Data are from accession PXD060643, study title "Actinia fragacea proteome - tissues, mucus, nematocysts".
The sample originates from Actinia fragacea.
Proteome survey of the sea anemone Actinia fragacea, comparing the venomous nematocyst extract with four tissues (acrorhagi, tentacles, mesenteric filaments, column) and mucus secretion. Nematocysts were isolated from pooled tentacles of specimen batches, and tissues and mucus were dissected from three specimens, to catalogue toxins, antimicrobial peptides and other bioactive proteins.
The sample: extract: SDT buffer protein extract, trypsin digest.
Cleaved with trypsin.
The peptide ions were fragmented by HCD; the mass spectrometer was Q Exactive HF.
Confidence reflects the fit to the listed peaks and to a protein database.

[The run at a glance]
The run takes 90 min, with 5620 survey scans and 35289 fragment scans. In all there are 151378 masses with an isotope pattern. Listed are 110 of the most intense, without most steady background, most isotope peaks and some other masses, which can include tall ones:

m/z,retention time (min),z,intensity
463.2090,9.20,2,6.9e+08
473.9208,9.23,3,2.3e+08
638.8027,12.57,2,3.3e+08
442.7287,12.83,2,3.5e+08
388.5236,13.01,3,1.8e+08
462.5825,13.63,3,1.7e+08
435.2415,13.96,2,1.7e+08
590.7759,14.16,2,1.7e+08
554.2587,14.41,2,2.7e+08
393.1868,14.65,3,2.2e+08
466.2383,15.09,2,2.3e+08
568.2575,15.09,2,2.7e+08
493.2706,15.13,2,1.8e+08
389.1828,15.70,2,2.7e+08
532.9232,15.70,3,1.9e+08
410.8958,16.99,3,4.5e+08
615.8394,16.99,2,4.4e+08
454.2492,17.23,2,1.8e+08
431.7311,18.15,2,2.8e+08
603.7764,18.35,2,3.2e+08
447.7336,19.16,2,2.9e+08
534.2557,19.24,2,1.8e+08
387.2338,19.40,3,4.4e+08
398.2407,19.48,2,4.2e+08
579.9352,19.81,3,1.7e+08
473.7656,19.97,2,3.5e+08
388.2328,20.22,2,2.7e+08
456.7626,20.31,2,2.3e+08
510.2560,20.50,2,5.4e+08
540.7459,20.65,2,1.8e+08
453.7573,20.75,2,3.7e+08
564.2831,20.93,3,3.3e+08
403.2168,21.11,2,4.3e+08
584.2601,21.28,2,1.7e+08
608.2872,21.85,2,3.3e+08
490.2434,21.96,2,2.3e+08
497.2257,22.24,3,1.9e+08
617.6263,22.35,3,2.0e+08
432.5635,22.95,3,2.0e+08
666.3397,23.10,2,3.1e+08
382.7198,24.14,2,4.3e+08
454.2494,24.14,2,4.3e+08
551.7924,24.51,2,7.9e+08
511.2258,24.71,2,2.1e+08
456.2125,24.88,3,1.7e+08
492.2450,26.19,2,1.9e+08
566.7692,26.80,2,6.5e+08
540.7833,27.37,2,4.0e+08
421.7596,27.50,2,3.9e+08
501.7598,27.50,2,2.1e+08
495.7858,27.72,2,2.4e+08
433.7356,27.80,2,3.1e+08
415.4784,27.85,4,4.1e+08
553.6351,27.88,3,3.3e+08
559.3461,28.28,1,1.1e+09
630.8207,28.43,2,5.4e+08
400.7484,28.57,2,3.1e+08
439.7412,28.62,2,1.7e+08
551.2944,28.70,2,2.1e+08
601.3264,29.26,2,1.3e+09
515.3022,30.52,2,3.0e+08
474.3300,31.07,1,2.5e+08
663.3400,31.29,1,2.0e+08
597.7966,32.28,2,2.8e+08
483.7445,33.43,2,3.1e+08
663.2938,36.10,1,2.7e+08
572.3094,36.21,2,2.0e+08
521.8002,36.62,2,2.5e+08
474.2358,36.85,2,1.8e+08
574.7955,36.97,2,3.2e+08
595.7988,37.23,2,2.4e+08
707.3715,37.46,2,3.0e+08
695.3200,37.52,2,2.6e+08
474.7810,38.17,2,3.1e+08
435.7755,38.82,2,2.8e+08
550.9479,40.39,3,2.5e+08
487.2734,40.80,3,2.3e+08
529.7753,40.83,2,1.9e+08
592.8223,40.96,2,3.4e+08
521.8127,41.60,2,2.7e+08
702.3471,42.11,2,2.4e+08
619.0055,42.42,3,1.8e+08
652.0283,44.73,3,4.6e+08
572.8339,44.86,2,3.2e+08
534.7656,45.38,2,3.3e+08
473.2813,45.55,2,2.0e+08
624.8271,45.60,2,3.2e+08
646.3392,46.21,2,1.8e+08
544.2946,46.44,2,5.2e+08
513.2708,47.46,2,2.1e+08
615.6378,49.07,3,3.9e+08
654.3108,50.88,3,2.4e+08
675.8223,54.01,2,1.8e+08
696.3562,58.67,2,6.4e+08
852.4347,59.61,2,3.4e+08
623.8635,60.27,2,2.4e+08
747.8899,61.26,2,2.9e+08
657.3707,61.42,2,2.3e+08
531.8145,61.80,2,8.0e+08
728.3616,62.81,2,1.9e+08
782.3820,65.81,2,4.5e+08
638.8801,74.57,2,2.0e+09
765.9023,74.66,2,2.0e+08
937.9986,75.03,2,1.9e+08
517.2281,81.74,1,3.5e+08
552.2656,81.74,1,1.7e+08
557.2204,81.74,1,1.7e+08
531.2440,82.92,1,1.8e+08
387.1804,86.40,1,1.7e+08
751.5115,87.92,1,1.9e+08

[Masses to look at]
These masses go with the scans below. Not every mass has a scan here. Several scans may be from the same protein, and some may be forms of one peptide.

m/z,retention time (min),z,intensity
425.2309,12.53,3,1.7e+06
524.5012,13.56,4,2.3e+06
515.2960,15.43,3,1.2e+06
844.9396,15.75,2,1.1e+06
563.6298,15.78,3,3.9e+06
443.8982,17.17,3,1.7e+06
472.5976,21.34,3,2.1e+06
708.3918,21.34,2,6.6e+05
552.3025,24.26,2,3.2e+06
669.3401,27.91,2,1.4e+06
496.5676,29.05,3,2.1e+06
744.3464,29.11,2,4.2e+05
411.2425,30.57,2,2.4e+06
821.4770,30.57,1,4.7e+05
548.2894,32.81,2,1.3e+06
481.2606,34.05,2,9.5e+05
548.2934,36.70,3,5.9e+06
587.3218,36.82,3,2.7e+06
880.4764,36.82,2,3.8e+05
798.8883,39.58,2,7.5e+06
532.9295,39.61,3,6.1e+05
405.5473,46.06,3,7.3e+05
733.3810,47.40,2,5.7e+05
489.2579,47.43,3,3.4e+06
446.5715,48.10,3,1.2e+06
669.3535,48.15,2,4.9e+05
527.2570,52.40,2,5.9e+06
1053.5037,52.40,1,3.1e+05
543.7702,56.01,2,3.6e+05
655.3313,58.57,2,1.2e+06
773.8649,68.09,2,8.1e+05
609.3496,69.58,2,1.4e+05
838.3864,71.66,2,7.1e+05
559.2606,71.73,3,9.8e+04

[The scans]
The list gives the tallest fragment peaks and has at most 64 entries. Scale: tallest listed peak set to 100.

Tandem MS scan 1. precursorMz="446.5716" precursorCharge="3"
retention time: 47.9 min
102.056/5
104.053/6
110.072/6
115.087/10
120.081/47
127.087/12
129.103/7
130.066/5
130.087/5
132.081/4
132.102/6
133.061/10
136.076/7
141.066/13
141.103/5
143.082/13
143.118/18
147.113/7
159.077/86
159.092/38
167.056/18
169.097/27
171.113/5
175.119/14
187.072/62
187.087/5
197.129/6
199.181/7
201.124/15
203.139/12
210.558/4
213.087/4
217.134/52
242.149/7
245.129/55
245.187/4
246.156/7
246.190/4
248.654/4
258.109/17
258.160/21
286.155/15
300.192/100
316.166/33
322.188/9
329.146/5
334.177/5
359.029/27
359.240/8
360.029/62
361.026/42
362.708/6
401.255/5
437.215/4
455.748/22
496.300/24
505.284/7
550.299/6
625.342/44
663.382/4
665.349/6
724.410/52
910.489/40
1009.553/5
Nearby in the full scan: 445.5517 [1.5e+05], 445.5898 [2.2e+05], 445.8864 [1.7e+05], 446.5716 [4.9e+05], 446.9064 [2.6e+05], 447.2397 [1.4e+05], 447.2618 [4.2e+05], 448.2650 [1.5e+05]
Matched peaks: {"102.056": "E immonium", "110.072": "H immonium", "159.077": "a2", "159.092": "W immonium", "175.119": "y1", "187.072": "b2", "242.149": "int. AAV", "246.156": "y2", "248.654": "y4(2+)", "258.109": "b3", "322.188": "int. HIA", "329.146": "b4", "359.240": "y3", "362.708": "y6(2+)", "455.748": "y7(2+)", "496.300": "y4", "505.284": "y8(2+)", "625.342": "y5", "724.410": "y6", "910.489": "y7", "1009.553": "y8"}
Peptide: DAAAVWVEHIAR
Assignment confidence: 99%

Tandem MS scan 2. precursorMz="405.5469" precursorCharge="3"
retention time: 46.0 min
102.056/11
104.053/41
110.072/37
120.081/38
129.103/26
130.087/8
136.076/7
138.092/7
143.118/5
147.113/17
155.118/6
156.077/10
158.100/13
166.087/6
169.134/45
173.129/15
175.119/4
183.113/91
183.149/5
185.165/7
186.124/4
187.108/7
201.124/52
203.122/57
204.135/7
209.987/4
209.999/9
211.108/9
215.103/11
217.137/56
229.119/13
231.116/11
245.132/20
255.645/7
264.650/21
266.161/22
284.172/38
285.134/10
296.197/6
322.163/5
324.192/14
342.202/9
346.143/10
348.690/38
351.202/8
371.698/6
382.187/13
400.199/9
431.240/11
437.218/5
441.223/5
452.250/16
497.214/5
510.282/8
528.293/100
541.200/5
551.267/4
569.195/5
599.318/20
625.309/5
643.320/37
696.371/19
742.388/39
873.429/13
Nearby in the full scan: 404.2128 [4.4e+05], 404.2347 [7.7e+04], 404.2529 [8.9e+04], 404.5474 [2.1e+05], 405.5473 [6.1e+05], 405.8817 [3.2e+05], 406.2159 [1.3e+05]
Matched peaks: {"102.056": "a1", "104.053": "M immonium", "110.072": "H immonium", "120.081": "F immonium", "129.103": "y1-H2O", "130.087": "y1-NH3", "147.113": "y1", "187.108": "int. VD-CO", "201.124": "a2", "203.122": "int. MV-CO", "211.108": "b2-H2O", "215.103": "int. VD", "217.137": "int. IM-CO", "229.119": "b2", "231.116": "int. MV", "245.132": "int. IM", "264.650": "y4(2+)", "266.161": "y2-H2O", "284.172": "y2", "285.134": "int. FH", "322.163": "y5(2+)", "324.192": "b3-H2O", "342.202": "b3", "346.143": "int. MVD", "371.698": "y6(2+)", "382.187": "int. PFH", "431.240": "y3", "437.218": "y7(2+)", "497.214": "int. DPFH", "510.282": "y4-H2O", "528.293": "y4", "625.309": "y5-H2O", "643.320": "y5", "742.388": "y6", "873.429": "y7"}
Peptide: EVIMVDPFHK
Assignment confidence: 99%

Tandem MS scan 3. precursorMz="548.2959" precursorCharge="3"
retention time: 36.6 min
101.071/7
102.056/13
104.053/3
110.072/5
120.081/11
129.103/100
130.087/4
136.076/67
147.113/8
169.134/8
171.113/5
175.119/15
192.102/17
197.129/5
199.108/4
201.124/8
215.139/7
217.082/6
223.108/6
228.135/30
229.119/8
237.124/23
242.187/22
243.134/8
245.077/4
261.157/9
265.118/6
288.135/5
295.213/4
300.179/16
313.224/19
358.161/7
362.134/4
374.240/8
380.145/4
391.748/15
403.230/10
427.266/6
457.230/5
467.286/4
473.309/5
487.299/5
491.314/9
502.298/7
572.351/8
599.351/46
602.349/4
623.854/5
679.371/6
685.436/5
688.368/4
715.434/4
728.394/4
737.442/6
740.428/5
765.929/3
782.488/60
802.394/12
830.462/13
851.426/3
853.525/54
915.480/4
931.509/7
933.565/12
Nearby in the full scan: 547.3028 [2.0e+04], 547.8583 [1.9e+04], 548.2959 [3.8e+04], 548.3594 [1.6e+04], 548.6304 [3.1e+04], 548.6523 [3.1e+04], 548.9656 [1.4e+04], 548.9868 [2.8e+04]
Matched peaks: {"102.056": "E immonium", "175.119": "y1", "237.124": "b5(2+)", "300.179": "y5(2+)", "403.230": "y3", "502.298": "y4", "599.351": "y5", "728.394": "y6", "802.394": "b8", "915.480": "b9"}
Peptide: ASGKETLDLEPVVER
Assignment confidence: 99%
Probable co-eluting peptide: YTDLEVLNK/2 at m/z 547.79, with y1 147.113, y2 261.157, b2 265.118, y3 374.240, b3 380.145, y4 473.309, y5 602.349, y6 715.434, y7 830.462, y8 931.509

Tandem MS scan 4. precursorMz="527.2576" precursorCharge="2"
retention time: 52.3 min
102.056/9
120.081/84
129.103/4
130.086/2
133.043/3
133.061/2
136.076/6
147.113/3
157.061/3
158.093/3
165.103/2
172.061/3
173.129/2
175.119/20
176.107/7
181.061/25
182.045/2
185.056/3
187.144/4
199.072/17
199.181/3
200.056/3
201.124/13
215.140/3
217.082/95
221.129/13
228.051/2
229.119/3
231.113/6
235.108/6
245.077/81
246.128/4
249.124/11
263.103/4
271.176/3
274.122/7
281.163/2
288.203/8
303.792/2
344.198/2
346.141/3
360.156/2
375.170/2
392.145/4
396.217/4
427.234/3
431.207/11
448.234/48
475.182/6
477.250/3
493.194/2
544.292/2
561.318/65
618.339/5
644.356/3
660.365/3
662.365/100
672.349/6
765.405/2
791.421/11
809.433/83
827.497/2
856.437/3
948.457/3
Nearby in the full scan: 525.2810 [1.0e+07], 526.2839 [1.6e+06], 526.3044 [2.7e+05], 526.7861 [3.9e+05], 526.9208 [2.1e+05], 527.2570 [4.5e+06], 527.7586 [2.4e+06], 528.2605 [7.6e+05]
Matched peaks: {"102.056": "E immonium", "120.081": "F immonium", "133.043": "C(cam) immonium", "158.093": "y1-NH3", "175.119": "y1", "187.144": "int. TI-CO", "215.140": "int. TI", "217.082": "a2", "221.129": "int. FT-CO", "231.113": "int. FT-H2O", "245.077": "b2", "246.128": "int. IC[+57.0215]-CO", "249.124": "int. FT", "271.176": "y2-NH3", "274.122": "int. IC[+57.0215]", "281.163": "y4(2+)", "288.203": "y2", "375.170": "int. TIC[+57.0215]", "392.145": "b3", "396.217": "y6-H2O(2+)", "431.207": "y3-NH3", "448.234": "y3", "475.182": "b4-H2O", "493.194": "b4", "544.292": "y4-NH3", "561.318": "y4", "644.356": "y5-H2O", "662.365": "y5", "791.421": "y6-H2O", "809.433": "y6"}
Peptide: DEFTIC[+57.0215]LR
Assignment confidence: 99%

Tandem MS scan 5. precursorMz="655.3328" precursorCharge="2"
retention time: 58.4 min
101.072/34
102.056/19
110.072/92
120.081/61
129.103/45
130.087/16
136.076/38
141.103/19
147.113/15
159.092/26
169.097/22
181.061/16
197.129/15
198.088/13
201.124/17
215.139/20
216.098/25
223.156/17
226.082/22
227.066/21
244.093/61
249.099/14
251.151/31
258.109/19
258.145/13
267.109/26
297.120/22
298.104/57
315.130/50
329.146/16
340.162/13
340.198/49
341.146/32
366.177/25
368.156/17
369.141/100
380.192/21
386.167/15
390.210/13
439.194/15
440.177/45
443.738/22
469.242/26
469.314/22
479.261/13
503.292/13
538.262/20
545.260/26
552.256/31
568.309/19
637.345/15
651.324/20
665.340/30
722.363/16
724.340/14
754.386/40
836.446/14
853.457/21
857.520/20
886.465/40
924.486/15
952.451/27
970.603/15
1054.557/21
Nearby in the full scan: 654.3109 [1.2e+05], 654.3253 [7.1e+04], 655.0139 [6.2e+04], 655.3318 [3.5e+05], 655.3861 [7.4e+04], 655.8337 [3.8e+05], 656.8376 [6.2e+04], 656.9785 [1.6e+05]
Matched peaks: {"101.072": "a1", "102.056": "E immonium", "110.072": "H immonium", "159.092": "W immonium", "216.098": "a2", "223.156": "int. HI-CO", "226.082": "b2-H2O", "227.066": "b2-NH3", "244.093": "b2", "249.099": "int. EH-H2O", "251.151": "int. HI", "258.109": "int. DAA", "267.109": "int. EH", "297.120": "b3-H2O", "298.104": "b3-NH3", "315.130": "b3", "329.146": "int. DAAA", "340.198": "y3", "366.177": "int. VEH", "368.156": "b4-H2O", "369.141": "b4-NH3", "380.192": "int. EHI", "386.167": "b4", "439.194": "b5-H2O", "440.177": "b5-NH3", "469.242": "y4", "479.261": "int. VEHI", "538.262": "b6-H2O", "545.260": "b10-H2O(2+)", "552.256": "int. WVEH", "568.309": "y5", "724.340": "b7-H2O", "754.386": "y6", "853.457": "y7", "924.486": "y8", "952.451": "b9-H2O"}
Peptide: QDAAAVWVEHIA
Assignment confidence: 99%

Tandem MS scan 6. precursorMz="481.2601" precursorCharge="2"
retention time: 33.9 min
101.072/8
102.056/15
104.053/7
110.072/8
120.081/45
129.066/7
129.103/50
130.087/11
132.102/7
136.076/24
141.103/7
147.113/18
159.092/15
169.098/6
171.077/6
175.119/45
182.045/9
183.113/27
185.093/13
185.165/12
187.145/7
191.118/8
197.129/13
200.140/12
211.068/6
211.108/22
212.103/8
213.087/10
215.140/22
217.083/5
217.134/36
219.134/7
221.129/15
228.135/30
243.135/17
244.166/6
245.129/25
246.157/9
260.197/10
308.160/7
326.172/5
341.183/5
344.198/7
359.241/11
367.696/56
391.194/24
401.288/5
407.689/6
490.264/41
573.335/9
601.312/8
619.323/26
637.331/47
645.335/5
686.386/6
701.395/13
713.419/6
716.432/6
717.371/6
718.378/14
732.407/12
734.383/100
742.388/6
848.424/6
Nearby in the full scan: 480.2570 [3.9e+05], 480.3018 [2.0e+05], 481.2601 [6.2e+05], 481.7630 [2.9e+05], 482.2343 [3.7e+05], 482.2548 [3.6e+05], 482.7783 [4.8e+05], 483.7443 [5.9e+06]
Matched peaks: {"120.081": "F immonium", "175.119": "y1", "200.140": "a2", "211.108": "b2-NH3", "212.103": "int. NP", "217.083": "int. TD", "217.134": "int. PF-CO", "228.135": "b2", "245.129": "int. PF", "308.160": "b3-NH3", "344.198": "int. PFV", "367.696": "y6(2+)", "391.194": "y3", "490.264": "y4", "619.323": "y5-H2O", "637.331": "y5", "734.383": "y6", "848.424": "y7"}
Peptide: LNPFVTDR
Assignment confidence: 99%

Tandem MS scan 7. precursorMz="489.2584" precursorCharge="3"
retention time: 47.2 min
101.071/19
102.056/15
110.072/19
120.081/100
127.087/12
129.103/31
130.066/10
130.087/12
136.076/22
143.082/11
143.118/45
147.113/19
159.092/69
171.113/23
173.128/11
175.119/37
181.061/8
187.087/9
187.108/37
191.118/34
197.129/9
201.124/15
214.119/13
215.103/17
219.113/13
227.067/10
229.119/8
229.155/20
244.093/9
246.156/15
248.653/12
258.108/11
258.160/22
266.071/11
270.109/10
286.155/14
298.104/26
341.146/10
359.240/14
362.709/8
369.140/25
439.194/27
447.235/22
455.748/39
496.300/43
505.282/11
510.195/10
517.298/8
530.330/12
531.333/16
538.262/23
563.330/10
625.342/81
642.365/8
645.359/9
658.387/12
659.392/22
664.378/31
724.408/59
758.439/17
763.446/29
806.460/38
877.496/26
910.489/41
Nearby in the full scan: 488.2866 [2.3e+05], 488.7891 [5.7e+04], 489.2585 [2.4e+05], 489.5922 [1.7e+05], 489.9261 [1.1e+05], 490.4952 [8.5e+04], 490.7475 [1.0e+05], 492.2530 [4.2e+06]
Against scan 1, the neutral mass is about 128.06 Da heavier. The peaks in common include scan 1's y4, y4(2+), y5, y6, y6(2+), y7, y7(2+) and y8(2+).
Matched peaks: {"101.071": "a1", "102.056": "E immonium", "110.072": "H immonium", "143.082": "int. AA", "143.118": "int. AV-CO", "159.092": "W immonium", "171.113": "int. AV", "175.119": "y1", "201.124": "int. VE-CO", "214.119": "int. AAA", "227.067": "b2-NH3", "229.119": "int. VE", "244.093": "b2", "246.156": "y2", "248.653": "y4(2+)", "258.108": "int. DAA", "258.160": "int. VW-CO", "286.155": "int. VW", "298.104": "b3-NH3", "359.240": "y3", "362.709": "y6(2+)", "369.140": "b4-NH3", "439.194": "b5-H2O", "447.235": "y7-NH3(2+)", "455.748": "y7(2+)", "496.300": "y4", "505.282": "y8(2+)", "538.262": "b6-H2O", "625.342": "y5", "724.408": "y6", "910.489": "y7"}
Peptide: QDAAAVWVEHIAR
Assignment confidence: 99%

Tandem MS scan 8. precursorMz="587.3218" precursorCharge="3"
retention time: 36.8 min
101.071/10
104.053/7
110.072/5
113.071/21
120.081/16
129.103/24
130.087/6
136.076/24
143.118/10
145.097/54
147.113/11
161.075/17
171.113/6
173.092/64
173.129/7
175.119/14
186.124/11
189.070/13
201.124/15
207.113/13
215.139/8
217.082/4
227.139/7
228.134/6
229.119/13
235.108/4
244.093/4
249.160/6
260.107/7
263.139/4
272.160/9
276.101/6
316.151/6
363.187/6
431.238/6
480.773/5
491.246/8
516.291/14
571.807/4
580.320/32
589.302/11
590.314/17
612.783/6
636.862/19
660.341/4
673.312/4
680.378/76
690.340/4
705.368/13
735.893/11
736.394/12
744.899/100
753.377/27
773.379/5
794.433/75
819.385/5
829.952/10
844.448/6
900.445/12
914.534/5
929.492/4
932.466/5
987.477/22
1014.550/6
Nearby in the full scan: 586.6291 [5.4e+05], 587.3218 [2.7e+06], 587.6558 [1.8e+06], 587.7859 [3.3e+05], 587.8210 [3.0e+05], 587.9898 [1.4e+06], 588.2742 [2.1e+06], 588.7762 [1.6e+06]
Matched peaks: {"101.071": "Q immonium", "120.081": "F immonium", "143.118": "int. AV-CO", "145.097": "a2", "171.113": "int. AV", "173.092": "b2", "173.129": "int. SI-CO", "175.119": "y1", "201.124": "int. SI", "207.113": "int. SF-CO", "217.082": "int. ES", "229.119": "int. VE", "235.108": "int. SF", "272.160": "b3", "316.151": "int. VES", "431.238": "y7(2+)", "480.773": "y8(2+)", "516.291": "y9(2+)", "571.807": "y10-NH3(2+)", "580.320": "y10(2+)", "636.862": "y11(2+)", "680.378": "y12(2+)", "705.368": "y6", "735.893": "y13-H2O(2+)", "736.394": "y13-NH3(2+)", "744.899": "y13(2+)", "794.433": "y14(2+)", "829.952": "y15(2+)", "844.448": "y7-NH3", "1014.550": "y9-NH3"}
Peptide: TAVESIQAVRPQASFR
Assignment confidence: 99%

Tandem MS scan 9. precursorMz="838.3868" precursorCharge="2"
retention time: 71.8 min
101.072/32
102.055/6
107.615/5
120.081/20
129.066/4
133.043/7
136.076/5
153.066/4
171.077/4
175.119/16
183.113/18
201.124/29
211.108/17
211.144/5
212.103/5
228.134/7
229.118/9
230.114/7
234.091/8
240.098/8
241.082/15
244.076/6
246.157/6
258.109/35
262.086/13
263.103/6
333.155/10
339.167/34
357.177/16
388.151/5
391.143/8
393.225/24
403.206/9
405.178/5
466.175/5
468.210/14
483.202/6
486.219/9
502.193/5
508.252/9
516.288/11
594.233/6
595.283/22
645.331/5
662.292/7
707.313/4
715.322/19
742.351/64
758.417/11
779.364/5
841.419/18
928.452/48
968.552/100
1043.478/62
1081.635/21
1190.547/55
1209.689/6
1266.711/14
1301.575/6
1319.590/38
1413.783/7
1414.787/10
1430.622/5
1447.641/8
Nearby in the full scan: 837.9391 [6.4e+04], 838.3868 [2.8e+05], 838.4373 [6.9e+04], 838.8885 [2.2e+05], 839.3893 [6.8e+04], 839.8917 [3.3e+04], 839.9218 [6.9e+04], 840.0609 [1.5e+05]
Matched peaks: {"101.072": "Q immonium", "102.055": "a1", "120.081": "F immonium", "175.119": "y1", "201.124": "a2", "211.108": "b2-H2O", "228.134": "int. VQ", "229.118": "b2", "230.114": "int. QE-CO", "240.098": "int. QE-H2O", "246.157": "y2", "258.109": "int. QE", "263.103": "int. FD", "339.167": "b3-H2O", "357.177": "b3", "393.225": "y3", "405.178": "int. QEF", "468.210": "b4-H2O", "486.219": "b4", "508.252": "y4", "595.283": "y5", "715.322": "y12-H2O(2+)", "742.351": "y6", "841.419": "y7", "928.452": "y8", "1043.478": "y9", "1190.547": "y10", "1301.575": "y11-H2O", "1319.590": "y11", "1430.622": "b12", "1447.641": "y12"}
Peptide: EVQEFDSVFSDFAR
Assignment confidence: 99%

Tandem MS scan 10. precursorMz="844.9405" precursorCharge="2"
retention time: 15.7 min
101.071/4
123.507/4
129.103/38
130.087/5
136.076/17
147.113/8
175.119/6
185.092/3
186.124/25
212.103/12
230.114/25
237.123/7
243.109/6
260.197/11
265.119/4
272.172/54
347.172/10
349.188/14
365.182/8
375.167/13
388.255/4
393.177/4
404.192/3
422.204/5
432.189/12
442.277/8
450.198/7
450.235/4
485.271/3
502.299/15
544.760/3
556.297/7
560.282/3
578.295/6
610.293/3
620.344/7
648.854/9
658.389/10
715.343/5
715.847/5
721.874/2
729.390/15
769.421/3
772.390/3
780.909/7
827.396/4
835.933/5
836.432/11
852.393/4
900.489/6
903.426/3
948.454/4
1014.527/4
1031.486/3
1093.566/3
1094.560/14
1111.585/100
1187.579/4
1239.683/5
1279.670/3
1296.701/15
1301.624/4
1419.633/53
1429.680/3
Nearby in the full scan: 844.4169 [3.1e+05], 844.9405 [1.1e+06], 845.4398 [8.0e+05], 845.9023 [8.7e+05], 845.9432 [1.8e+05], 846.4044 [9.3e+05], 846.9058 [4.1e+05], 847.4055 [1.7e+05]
Matched peaks: {"101.071": "a2", "129.103": "y1-H2O", "130.087": "y1-NH3", "136.076": "Y immonium", "147.113": "y1", "186.124": "int. GK", "212.103": "b3-H2O", "230.114": "b3", "237.123": "int. TY-CO", "243.109": "int. NQ", "260.197": "y2", "265.119": "int. TY", "349.188": "int. YGK", "365.182": "a4", "375.167": "b4-H2O", "388.255": "y3", "393.177": "b4", "422.204": "a5", "432.189": "b5-H2O", "450.198": "b5", "450.235": "int. TYGK", "485.271": "y4-NH3", "502.299": "y4", "544.760": "b11(2+)", "556.297": "y10(2+)", "560.282": "b6-H2O", "578.295": "b6", "610.293": "int. PNNQGV", "620.344": "y11(2+)", "648.854": "y12(2+)", "658.389": "y6", "715.343": "b14(2+)", "715.847": "b14(2+) isotope", "721.874": "y13-NH3(2+)", "769.421": "y7-NH3", "772.390": "y14-NH3(2+)", "780.909": "y14(2+)", "835.933": "precursor-H2O(2+)", "836.432": "precursor-NH3(2+)", "900.489": "y8", "903.426": "b9", "1014.527": "y9", "1031.486": "b10", "1094.560": "y10-NH3", "1111.585": "y10", "1187.579": "b12", "1239.683": "y11", "1279.670": "y12-NH3", "1296.701": "y12", "1301.624": "b13", "1429.680": "b14"}
Peptide: GATYGKPNNQGVNQLK
Assignment confidence: 99%

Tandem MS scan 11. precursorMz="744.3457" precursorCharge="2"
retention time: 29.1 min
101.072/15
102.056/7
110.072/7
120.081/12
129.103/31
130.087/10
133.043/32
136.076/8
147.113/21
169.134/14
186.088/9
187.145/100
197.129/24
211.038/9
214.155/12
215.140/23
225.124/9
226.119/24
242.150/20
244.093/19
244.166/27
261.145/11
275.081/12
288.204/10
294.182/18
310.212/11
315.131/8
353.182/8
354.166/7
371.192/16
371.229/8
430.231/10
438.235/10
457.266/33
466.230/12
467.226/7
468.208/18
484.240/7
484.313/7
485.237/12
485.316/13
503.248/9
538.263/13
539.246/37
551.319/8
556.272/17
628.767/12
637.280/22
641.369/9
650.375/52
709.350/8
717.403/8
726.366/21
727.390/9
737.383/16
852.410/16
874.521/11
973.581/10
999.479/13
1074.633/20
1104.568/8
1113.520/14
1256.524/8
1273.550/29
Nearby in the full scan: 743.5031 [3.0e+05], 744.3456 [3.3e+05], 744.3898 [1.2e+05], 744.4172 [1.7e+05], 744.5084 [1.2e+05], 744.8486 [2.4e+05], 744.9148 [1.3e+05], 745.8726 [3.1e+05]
Matched peaks: {"102.056": "E immonium", "120.081": "F immonium", "129.103": "y1-H2O", "130.087": "y1-NH3", "133.043": "C(cam) immonium", "147.113": "y1", "187.145": "a2", "197.129": "b2-H2O", "215.140": "b2", "294.182": "y2", "551.319": "y4", "628.767": "y10-NH3(2+)", "637.280": "y10(2+)", "737.383": "y6", "852.410": "y7", "999.479": "y8", "1113.520": "y9", "1256.524": "y10-NH3", "1273.550": "y10"}
Peptide: TIC[+57.0215]NFDGEKEFK
Assignment confidence: 99%

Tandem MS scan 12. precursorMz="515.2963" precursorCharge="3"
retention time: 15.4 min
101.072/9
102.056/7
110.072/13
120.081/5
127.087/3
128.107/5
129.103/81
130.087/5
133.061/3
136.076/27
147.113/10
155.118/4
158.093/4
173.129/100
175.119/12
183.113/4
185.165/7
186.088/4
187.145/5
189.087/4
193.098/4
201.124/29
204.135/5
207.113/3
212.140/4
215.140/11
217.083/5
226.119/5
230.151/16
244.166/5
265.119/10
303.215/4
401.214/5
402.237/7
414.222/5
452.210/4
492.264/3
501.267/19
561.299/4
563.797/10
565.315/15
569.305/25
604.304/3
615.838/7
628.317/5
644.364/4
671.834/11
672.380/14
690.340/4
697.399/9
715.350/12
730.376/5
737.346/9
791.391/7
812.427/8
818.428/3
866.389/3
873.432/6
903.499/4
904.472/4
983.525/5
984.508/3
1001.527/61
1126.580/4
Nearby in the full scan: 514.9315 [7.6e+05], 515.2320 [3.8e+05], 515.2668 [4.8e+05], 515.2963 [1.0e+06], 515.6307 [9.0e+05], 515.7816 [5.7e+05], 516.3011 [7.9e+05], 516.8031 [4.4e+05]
Matched peaks: {"102.056": "E immonium", "129.103": "y1-H2O", "130.087": "y1-NH3", "147.113": "y1", "173.129": "a2", "183.113": "b2-H2O", "187.145": "int. IT-CO", "201.124": "b2", "212.140": "int. TK-H2O", "215.140": "int. IT", "230.151": "int. TK", "303.215": "y2", "492.264": "y8-H2O(2+)", "501.267": "y8(2+)", "561.299": "y4", "565.315": "y9(2+)", "615.838": "y10(2+)", "672.380": "y11(2+)", "690.340": "y5", "791.391": "y6", "904.472": "y7", "983.525": "y8-H2O", "984.508": "y8-NH3", "1001.527": "y8"}
Peptide: TVITKPLTEEERK
Assignment confidence: 99%

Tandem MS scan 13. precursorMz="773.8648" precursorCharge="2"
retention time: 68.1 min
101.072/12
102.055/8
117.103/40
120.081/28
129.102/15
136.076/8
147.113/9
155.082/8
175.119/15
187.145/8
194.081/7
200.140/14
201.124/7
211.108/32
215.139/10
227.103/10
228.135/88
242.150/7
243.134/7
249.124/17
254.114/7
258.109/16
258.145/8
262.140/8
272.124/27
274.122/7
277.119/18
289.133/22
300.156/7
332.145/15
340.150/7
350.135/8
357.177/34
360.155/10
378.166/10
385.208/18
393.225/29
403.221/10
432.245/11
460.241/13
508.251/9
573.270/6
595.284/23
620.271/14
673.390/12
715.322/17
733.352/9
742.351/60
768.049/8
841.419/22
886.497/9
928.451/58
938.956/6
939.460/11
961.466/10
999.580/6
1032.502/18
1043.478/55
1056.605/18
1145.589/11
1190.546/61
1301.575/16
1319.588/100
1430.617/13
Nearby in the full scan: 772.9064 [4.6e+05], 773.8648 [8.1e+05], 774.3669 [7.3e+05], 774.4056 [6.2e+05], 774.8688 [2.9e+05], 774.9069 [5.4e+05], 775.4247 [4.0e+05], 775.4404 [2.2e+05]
Against scan 9, this peptide measures about 129.04 Da lighter. Shared peaks include scan 9's y4, y5, y6, y7, y8, y9, y10 and y11. Moved by the same mass: scan 9's b3 to 228.135 (b2 here), b4 to 357.177 (b3 here), b12 to 1301.575 (b11 here).
Matched peaks: {"101.072": "Q immonium", "102.055": "E immonium", "120.081": "F immonium", "175.119": "y1", "200.140": "a2", "211.108": "b2-NH3", "228.135": "b2", "249.124": "int. EF-CO", "258.109": "int. QE", "277.119": "int. EF", "340.150": "b3-NH3", "350.135": "int. FDS", "357.177": "b3", "393.225": "y3", "508.251": "y4", "595.284": "y5", "715.322": "y12-H2O(2+)", "742.351": "y6", "841.419": "y7", "928.451": "y8", "1043.478": "y9", "1190.546": "y10", "1301.575": "b11", "1319.588": "y11", "1430.617": "y12-NH3"}
Peptide: VQEFDSVFSDFAR
Assignment confidence: 99%

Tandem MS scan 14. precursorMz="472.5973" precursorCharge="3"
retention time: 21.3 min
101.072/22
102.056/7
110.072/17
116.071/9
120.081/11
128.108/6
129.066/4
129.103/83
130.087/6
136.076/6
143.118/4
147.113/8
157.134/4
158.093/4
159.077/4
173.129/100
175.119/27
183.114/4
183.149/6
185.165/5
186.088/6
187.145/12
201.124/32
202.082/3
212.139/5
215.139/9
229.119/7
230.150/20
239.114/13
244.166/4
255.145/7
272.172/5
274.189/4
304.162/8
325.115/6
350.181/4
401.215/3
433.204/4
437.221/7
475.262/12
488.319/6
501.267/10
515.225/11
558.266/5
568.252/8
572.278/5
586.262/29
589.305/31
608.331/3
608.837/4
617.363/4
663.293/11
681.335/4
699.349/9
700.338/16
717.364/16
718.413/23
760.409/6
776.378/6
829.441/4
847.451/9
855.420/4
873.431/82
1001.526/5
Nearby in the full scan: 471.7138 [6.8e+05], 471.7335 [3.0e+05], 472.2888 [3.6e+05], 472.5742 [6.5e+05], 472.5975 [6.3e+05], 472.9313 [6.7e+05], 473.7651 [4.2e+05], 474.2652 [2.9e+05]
Against scan 12, the neutral mass is about 128.10 Da lighter. Recurring here: scan 12's b2. Shifted by that mass: that scan's y2 to 175.119 (y1 here), y4 to 433.204 (y3 here), y6 to 663.293 (y5 here), y7 to 776.378 (y6 here), y8 to 873.431 (y7 here).
Matched peaks: {"102.056": "E immonium", "158.093": "y1-NH3", "173.129": "a2", "175.119": "y1", "183.114": "b2-H2O", "201.124": "b2", "304.162": "y2", "433.204": "y3", "437.221": "y7(2+)", "501.267": "y8(2+)", "608.331": "y10(2+)", "608.837": "y10(2+) isotope", "663.293": "y5", "776.378": "y6", "855.420": "y7-H2O", "873.431": "y7", "1001.526": "y8"}
Peptide: TVITKPLTEEER
Assignment confidence: 99%

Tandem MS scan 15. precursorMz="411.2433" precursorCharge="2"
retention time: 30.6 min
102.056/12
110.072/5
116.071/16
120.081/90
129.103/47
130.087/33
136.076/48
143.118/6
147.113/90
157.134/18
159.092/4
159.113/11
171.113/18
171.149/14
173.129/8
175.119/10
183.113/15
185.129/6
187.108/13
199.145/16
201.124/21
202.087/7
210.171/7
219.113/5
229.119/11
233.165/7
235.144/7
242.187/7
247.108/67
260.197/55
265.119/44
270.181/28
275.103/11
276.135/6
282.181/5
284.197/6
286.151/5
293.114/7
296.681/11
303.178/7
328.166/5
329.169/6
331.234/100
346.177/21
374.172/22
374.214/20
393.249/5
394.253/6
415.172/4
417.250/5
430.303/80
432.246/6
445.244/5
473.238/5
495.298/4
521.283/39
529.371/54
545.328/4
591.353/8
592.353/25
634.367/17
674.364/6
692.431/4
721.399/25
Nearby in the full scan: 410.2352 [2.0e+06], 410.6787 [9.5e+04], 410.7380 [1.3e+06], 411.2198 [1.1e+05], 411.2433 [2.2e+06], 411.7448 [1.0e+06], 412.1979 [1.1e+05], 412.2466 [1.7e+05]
Matched peaks: {"102.056": "a1", "129.103": "y1-H2O", "130.087": "y1-NH3", "136.076": "Y immonium", "143.118": "int. VA-CO", "147.113": "y1", "157.134": "int. AL-CO", "171.113": "int. VA", "171.149": "int. VV-CO", "185.129": "int. AL", "199.145": "int. VV", "242.187": "y2-H2O", "260.197": "y2", "265.119": "a2", "270.181": "int. VVA", "275.103": "b2-H2O", "284.197": "int. VAL", "293.114": "b2", "331.234": "y3", "374.172": "b3-H2O", "430.303": "y4", "473.238": "b4-H2O", "529.371": "y5", "692.431": "y6"}
Peptide: EYVVALK
Assignment confidence: 99%

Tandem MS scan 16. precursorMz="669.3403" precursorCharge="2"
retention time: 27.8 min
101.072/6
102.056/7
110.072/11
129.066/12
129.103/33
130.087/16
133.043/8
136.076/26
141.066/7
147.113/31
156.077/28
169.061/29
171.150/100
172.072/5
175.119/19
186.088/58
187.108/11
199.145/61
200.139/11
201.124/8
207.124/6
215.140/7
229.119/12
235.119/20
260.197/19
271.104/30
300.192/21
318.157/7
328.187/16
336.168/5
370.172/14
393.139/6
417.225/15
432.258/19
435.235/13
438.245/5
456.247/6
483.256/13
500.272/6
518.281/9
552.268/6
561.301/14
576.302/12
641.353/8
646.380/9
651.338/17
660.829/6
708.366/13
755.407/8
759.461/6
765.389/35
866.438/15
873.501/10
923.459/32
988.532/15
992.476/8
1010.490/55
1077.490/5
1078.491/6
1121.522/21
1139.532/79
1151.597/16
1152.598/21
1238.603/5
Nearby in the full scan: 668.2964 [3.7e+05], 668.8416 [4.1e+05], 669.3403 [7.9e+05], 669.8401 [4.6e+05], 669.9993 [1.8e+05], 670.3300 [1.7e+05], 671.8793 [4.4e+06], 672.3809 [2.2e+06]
Matched peaks: {"102.056": "E immonium", "171.150": "a2", "175.119": "y1", "199.145": "b2", "201.124": "int. TV", "229.119": "int. VE", "300.192": "a3", "328.187": "b3", "432.258": "y4", "561.301": "y5", "660.829": "precursor-NH3(2+)", "708.366": "y6", "765.389": "y7", "866.438": "y8", "923.459": "y9", "992.476": "y10-H2O", "1010.490": "y10", "1121.522": "y11-H2O", "1139.532": "y11", "1238.603": "y12"}
Peptide: VVESGTGFEGTVR
Assignment confidence: 99%

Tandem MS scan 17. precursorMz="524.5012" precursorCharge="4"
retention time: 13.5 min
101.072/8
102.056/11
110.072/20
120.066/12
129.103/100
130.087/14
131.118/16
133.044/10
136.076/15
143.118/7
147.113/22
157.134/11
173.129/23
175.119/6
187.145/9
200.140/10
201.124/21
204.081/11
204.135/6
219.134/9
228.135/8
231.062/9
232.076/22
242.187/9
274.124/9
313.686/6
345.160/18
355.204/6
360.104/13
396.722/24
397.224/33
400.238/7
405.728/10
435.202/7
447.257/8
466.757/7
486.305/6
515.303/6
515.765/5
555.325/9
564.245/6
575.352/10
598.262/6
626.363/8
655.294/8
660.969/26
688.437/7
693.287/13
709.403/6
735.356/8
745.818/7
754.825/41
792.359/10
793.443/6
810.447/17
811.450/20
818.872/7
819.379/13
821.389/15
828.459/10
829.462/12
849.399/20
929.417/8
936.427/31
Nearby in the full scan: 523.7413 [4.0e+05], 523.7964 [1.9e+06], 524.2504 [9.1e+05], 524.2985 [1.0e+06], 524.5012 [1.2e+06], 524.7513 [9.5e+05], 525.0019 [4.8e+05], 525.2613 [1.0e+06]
Matched peaks: -
Peptide: no peptide assigned

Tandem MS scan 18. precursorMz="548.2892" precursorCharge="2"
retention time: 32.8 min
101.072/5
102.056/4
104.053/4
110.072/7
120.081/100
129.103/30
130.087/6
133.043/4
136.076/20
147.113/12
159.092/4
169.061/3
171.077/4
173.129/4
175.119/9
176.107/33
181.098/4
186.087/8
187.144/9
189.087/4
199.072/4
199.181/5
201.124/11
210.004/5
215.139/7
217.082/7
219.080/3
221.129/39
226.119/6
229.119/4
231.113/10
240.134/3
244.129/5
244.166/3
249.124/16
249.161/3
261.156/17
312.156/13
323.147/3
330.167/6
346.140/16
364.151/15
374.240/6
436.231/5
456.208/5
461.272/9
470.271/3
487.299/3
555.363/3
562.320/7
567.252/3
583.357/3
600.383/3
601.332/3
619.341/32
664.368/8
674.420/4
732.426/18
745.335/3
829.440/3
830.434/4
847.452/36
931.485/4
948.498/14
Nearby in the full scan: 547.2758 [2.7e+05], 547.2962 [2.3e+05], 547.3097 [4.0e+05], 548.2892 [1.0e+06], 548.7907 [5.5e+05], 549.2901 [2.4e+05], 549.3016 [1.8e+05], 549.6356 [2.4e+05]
Matched peaks: {"120.081": "F immonium", "129.103": "y1-H2O", "130.087": "y1-NH3", "147.113": "y1", "171.077": "int. TS-H2O", "173.129": "int. SL-CO", "189.087": "int. TS", "199.072": "int. TD-H2O", "201.124": "int. SL", "217.082": "int. TD", "221.129": "a2", "229.119": "int. DL", "231.113": "b2-H2O", "244.129": "y2-NH3", "249.124": "b2", "261.156": "y2", "312.156": "int. TDL-H2O", "330.167": "int. TDL", "346.140": "b3-H2O", "364.151": "b3", "374.240": "y3", "461.272": "y4", "562.320": "y5", "601.332": "y6-H2O", "619.341": "y6", "732.426": "y7", "829.440": "y8-H2O", "830.434": "y8-NH3", "847.452": "y8", "948.498": "y9"}
Peptide: FTDLGTSLNK
Assignment confidence: 99%

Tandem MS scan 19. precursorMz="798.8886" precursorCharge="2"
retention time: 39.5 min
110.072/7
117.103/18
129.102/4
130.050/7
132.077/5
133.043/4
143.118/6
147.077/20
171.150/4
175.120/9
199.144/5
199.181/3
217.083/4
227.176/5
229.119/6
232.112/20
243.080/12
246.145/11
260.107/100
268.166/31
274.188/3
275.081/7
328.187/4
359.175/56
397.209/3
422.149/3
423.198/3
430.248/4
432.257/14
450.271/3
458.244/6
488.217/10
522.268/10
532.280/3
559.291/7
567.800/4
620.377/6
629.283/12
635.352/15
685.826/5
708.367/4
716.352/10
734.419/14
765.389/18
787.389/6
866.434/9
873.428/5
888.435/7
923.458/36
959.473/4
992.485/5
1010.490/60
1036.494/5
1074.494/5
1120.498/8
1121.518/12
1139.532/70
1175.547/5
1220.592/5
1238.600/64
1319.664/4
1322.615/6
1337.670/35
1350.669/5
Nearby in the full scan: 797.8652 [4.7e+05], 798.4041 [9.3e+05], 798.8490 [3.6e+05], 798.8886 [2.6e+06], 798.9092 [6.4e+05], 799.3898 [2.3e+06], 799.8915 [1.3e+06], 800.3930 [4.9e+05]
Against scan 16, this peptide measures about 259.10 Da heavier. Shared peaks include that scan's y4, y6, y7, y8, y9, y10, y11 and y12. Shifted by that mass: that scan's b2 to 458.244 (b4 here).
Matched peaks: {"133.043": "C(cam) immonium", "171.150": "int. VV-CO", "175.120": "y1", "199.144": "int. VV", "217.083": "int. ES", "229.119": "int. VE", "232.112": "a2", "260.107": "b2", "274.188": "y2", "328.187": "int. VVE", "359.175": "b3", "430.248": "a4", "432.257": "y4", "458.244": "b4", "488.217": "int. C[+57.0215]VVE", "708.367": "y6", "765.389": "y7", "866.434": "y8", "923.458": "y9", "992.485": "y10-H2O", "1010.490": "y10", "1121.518": "y11-H2O", "1139.532": "y11", "1220.592": "y12-H2O", "1238.600": "y12", "1319.664": "y13-H2O", "1337.670": "y13"}
Peptide: VC[+57.0215]VVESGTGFEGTVR
Assignment confidence: 99%

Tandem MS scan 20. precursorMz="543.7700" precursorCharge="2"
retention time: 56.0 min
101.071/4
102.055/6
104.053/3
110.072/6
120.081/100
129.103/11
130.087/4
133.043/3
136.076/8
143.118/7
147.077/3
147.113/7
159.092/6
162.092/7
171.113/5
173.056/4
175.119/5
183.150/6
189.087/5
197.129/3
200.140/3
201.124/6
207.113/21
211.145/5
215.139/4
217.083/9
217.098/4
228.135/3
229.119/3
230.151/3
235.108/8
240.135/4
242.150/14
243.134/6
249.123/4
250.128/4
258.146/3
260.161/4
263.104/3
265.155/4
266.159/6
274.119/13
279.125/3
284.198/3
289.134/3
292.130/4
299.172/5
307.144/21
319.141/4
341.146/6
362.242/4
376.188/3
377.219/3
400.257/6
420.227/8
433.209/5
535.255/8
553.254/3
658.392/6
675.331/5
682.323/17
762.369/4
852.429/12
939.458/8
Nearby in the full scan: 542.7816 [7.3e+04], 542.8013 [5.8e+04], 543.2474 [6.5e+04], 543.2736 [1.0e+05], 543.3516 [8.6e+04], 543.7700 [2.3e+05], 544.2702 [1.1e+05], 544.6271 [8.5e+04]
Matched peaks: {"120.081": "F immonium", "129.103": "y1-H2O", "130.087": "y1-NH3", "133.043": "C(cam) immonium", "143.118": "int. GI-CO", "147.113": "y1", "171.113": "int. GI", "201.124": "int. DI-CO", "207.113": "a2", "217.098": "b2-H2O", "229.119": "int. DI", "235.108": "b2", "240.135": "int. SGI-H2O", "258.146": "int. SGI", "263.104": "int. FD", "274.119": "b3-H2O", "289.134": "y2-H2O", "292.130": "b3", "307.144": "y2", "376.188": "int. IFD", "420.227": "y3", "433.209": "int. GIFD", "535.255": "y4", "682.323": "y5", "852.429": "y7", "939.458": "y8"}
Peptide: FSGIFDIC[+57.0215]K
Assignment confidence: 99%

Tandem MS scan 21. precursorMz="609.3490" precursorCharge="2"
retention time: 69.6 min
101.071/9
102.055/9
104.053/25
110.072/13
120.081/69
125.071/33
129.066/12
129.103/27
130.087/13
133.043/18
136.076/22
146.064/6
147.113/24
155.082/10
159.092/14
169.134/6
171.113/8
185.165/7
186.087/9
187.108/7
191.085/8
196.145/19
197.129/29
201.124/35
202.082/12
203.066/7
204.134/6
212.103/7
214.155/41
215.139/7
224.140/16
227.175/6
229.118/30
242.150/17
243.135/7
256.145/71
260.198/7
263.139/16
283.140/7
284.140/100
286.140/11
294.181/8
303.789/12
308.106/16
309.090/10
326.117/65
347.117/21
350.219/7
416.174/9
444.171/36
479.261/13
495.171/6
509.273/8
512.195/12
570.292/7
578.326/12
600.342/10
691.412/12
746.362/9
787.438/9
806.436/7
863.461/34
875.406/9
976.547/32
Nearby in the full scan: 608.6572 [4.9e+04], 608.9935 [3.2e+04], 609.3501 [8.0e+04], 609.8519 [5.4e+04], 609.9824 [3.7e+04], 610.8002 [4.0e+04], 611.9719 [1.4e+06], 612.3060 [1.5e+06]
Matched peaks: {"101.071": "a1", "120.081": "F immonium", "129.103": "y1-H2O", "130.087": "y1-NH3", "147.113": "y1", "214.155": "a2", "224.140": "b2-H2O", "242.150": "b2", "286.140": "int. LGD", "294.181": "y2", "479.261": "y4", "509.273": "b5-H2O", "578.326": "y5", "600.342": "precursor-H2O(2+)", "691.412": "y6", "806.436": "y7", "863.461": "y8", "976.547": "y9"}
Peptide: QILGDIVNAFK
Assignment confidence: 99%

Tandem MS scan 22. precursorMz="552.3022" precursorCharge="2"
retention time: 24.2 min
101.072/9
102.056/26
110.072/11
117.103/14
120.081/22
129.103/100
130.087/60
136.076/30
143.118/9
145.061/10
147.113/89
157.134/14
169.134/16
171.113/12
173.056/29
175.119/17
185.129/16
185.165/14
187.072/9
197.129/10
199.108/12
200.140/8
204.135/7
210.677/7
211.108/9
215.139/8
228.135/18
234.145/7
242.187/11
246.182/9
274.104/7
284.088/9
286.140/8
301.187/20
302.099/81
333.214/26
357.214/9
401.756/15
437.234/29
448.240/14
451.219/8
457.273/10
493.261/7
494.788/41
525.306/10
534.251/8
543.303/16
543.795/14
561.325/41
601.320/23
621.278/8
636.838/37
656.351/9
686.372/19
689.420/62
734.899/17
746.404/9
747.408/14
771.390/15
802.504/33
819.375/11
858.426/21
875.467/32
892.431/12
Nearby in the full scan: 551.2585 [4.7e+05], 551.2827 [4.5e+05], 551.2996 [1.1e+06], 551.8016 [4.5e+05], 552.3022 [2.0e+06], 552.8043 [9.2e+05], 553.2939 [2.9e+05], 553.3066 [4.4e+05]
Matched peaks: {"102.056": "E immonium", "129.103": "y1-H2O", "130.087": "y1-NH3", "145.061": "a2", "147.113": "y1", "173.056": "b2", "187.072": "int. GE", "242.187": "int. IK", "246.182": "y2", "274.104": "a3", "284.088": "b3-H2O", "302.099": "b3", "333.214": "y3", "357.214": "int. KLD", "401.756": "y7(2+)", "448.240": "y4", "457.273": "y8-H2O(2+)", "494.788": "y9(2+)", "561.325": "y5", "689.420": "y6", "771.390": "b7", "802.504": "y7", "858.426": "b8"}
Peptide: DGEIKLDSVK
Assignment confidence: 99%

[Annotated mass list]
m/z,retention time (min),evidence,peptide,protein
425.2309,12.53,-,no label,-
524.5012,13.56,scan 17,no label,-
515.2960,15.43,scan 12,TVITKPLTEEERK,SAP domain-containing ribonucleoprotein-like (A0A6P8IY28)
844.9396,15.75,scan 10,GATYGKPNNQGVNQLK,Ribosomal protein L15 (A0A6P8J417)
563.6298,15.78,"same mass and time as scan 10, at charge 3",GATYGKPNNQGVNQLK,Ribosomal protein L15 (A0A6P8J417)
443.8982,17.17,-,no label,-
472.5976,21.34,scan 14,TVITKPLTEEER,SAP domain-containing ribonucleoprotein-like (A0A6P8IY28)
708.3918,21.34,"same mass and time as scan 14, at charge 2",TVITKPLTEEER,SAP domain-containing ribonucleoprotein-like (A0A6P8IY28)
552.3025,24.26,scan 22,DGEIKLDSVK,Myb-like protein X (A0A6P8HNM3)
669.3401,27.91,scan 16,VVESGTGFEGTVR,Uncharacterized protein LOC116293127 (A0A6P8HN24)
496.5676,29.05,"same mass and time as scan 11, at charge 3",TIC[+57.0215]NFDGEKEFK,Myb-like protein X (A0A6P8HNM3)
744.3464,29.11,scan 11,TIC[+57.0215]NFDGEKEFK,Myb-like protein X (A0A6P8HNM3)
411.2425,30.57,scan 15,EYVVALK,Myb-like protein X (A0A6P8HNM3)
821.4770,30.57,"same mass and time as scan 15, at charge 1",EYVVALK,Myb-like protein X (A0A6P8HNM3)
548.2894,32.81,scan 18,FTDLGTSLNK,Myb-like protein X (A0A6P8HNM3)
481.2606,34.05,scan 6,LNPFVTDR,Myb-like protein X (A0A6P8HNM3)
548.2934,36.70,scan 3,ASGKETLDLEPVVER,Myb-like protein X (A0A6P8HNM3)
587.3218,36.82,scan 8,TAVESIQAVRPQASFR,Myb-like protein X (A0A6P8HNM3)
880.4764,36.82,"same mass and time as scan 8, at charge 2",TAVESIQAVRPQASFR,Myb-like protein X (A0A6P8HNM3)
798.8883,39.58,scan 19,VC[+57.0215]VVESGTGFEGTVR,Uncharacterized protein LOC116293127 (A0A6P8HN24)
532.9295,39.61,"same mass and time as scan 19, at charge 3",VC[+57.0215]VVESGTGFEGTVR,Uncharacterized protein LOC116293127 (A0A6P8HN24)
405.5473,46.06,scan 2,EVIMVDPFHK,Ribosomal protein L15 (A0A6P8J417)
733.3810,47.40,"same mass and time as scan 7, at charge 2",QDAAAVWVEHIAR,Uncharacterized protein LOC116293127 (A0A6P8HN24)
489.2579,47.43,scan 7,QDAAAVWVEHIAR,Uncharacterized protein LOC116293127 (A0A6P8HN24)
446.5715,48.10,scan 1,DAAAVWVEHIAR,Uncharacterized protein LOC116293127 (A0A6P8HN24)
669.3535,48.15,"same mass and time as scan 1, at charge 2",DAAAVWVEHIAR,Uncharacterized protein LOC116293127 (A0A6P8HN24)
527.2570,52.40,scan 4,DEFTIC[+57.0215]LR,Uncharacterized protein LOC116293127 (A0A6P8HN24)
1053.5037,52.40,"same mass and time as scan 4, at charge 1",DEFTIC[+57.0215]LR,Uncharacterized protein LOC116293127 (A0A6P8HN24)
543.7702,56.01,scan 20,FSGIFDIC[+57.0215]K,Myb-like protein X (A0A6P8HNM3)
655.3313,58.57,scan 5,QDAAAVWVEHIA,Uncharacterized protein LOC116293127 (A0A6P8HN24)
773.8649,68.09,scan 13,VQEFDSVFSDFAR,Myb-like protein X (A0A6P8HNM3)
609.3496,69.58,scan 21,QILGDIVNAFK,Myb-like protein X (A0A6P8HNM3)
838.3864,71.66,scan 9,EVQEFDSVFSDFAR,Myb-like protein X (A0A6P8HNM3)
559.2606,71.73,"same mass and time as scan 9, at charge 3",EVQEFDSVFSDFAR,Myb-like protein X (A0A6P8HNM3)

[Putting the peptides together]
- Scans 1, 4, 5, 7, 16 and 19: 6 peptides of Uncharacterized protein LOC116293127 (LOC116293127, A0A6P8HN24, Actinia tenebrosa). These scans cover residues 85-99 and 156-176 of its 1161 residues.
- Scans 2 and 10: 2 peptides of Ribosomal protein L15 (LOC116306391, A0A6P8J417, Actinia tenebrosa). These scans cover residues 110-125 and 163-172 of its 236 residues.
- Scans 3, 6, 8, 9, 11, 13, 15, 18, 20, 21 and 22: 11 peptides of Myb-like protein X (LOC116293919, A0A6P8HNM3, Actinia tenebrosa). These scans cover residues 49-62, 64-71, 83-105, 185-193, 337-346, 367-378, 401-410, 430-444 and 505-515 of its 577 residues.
- Scans 12 and 14: 2 peptides of SAP domain-containing ribonucleoprotein-like (LOC116306151, A0A6P8IY28, Actinia tenebrosa). These scans cover residues 128-140 of its 236 residues.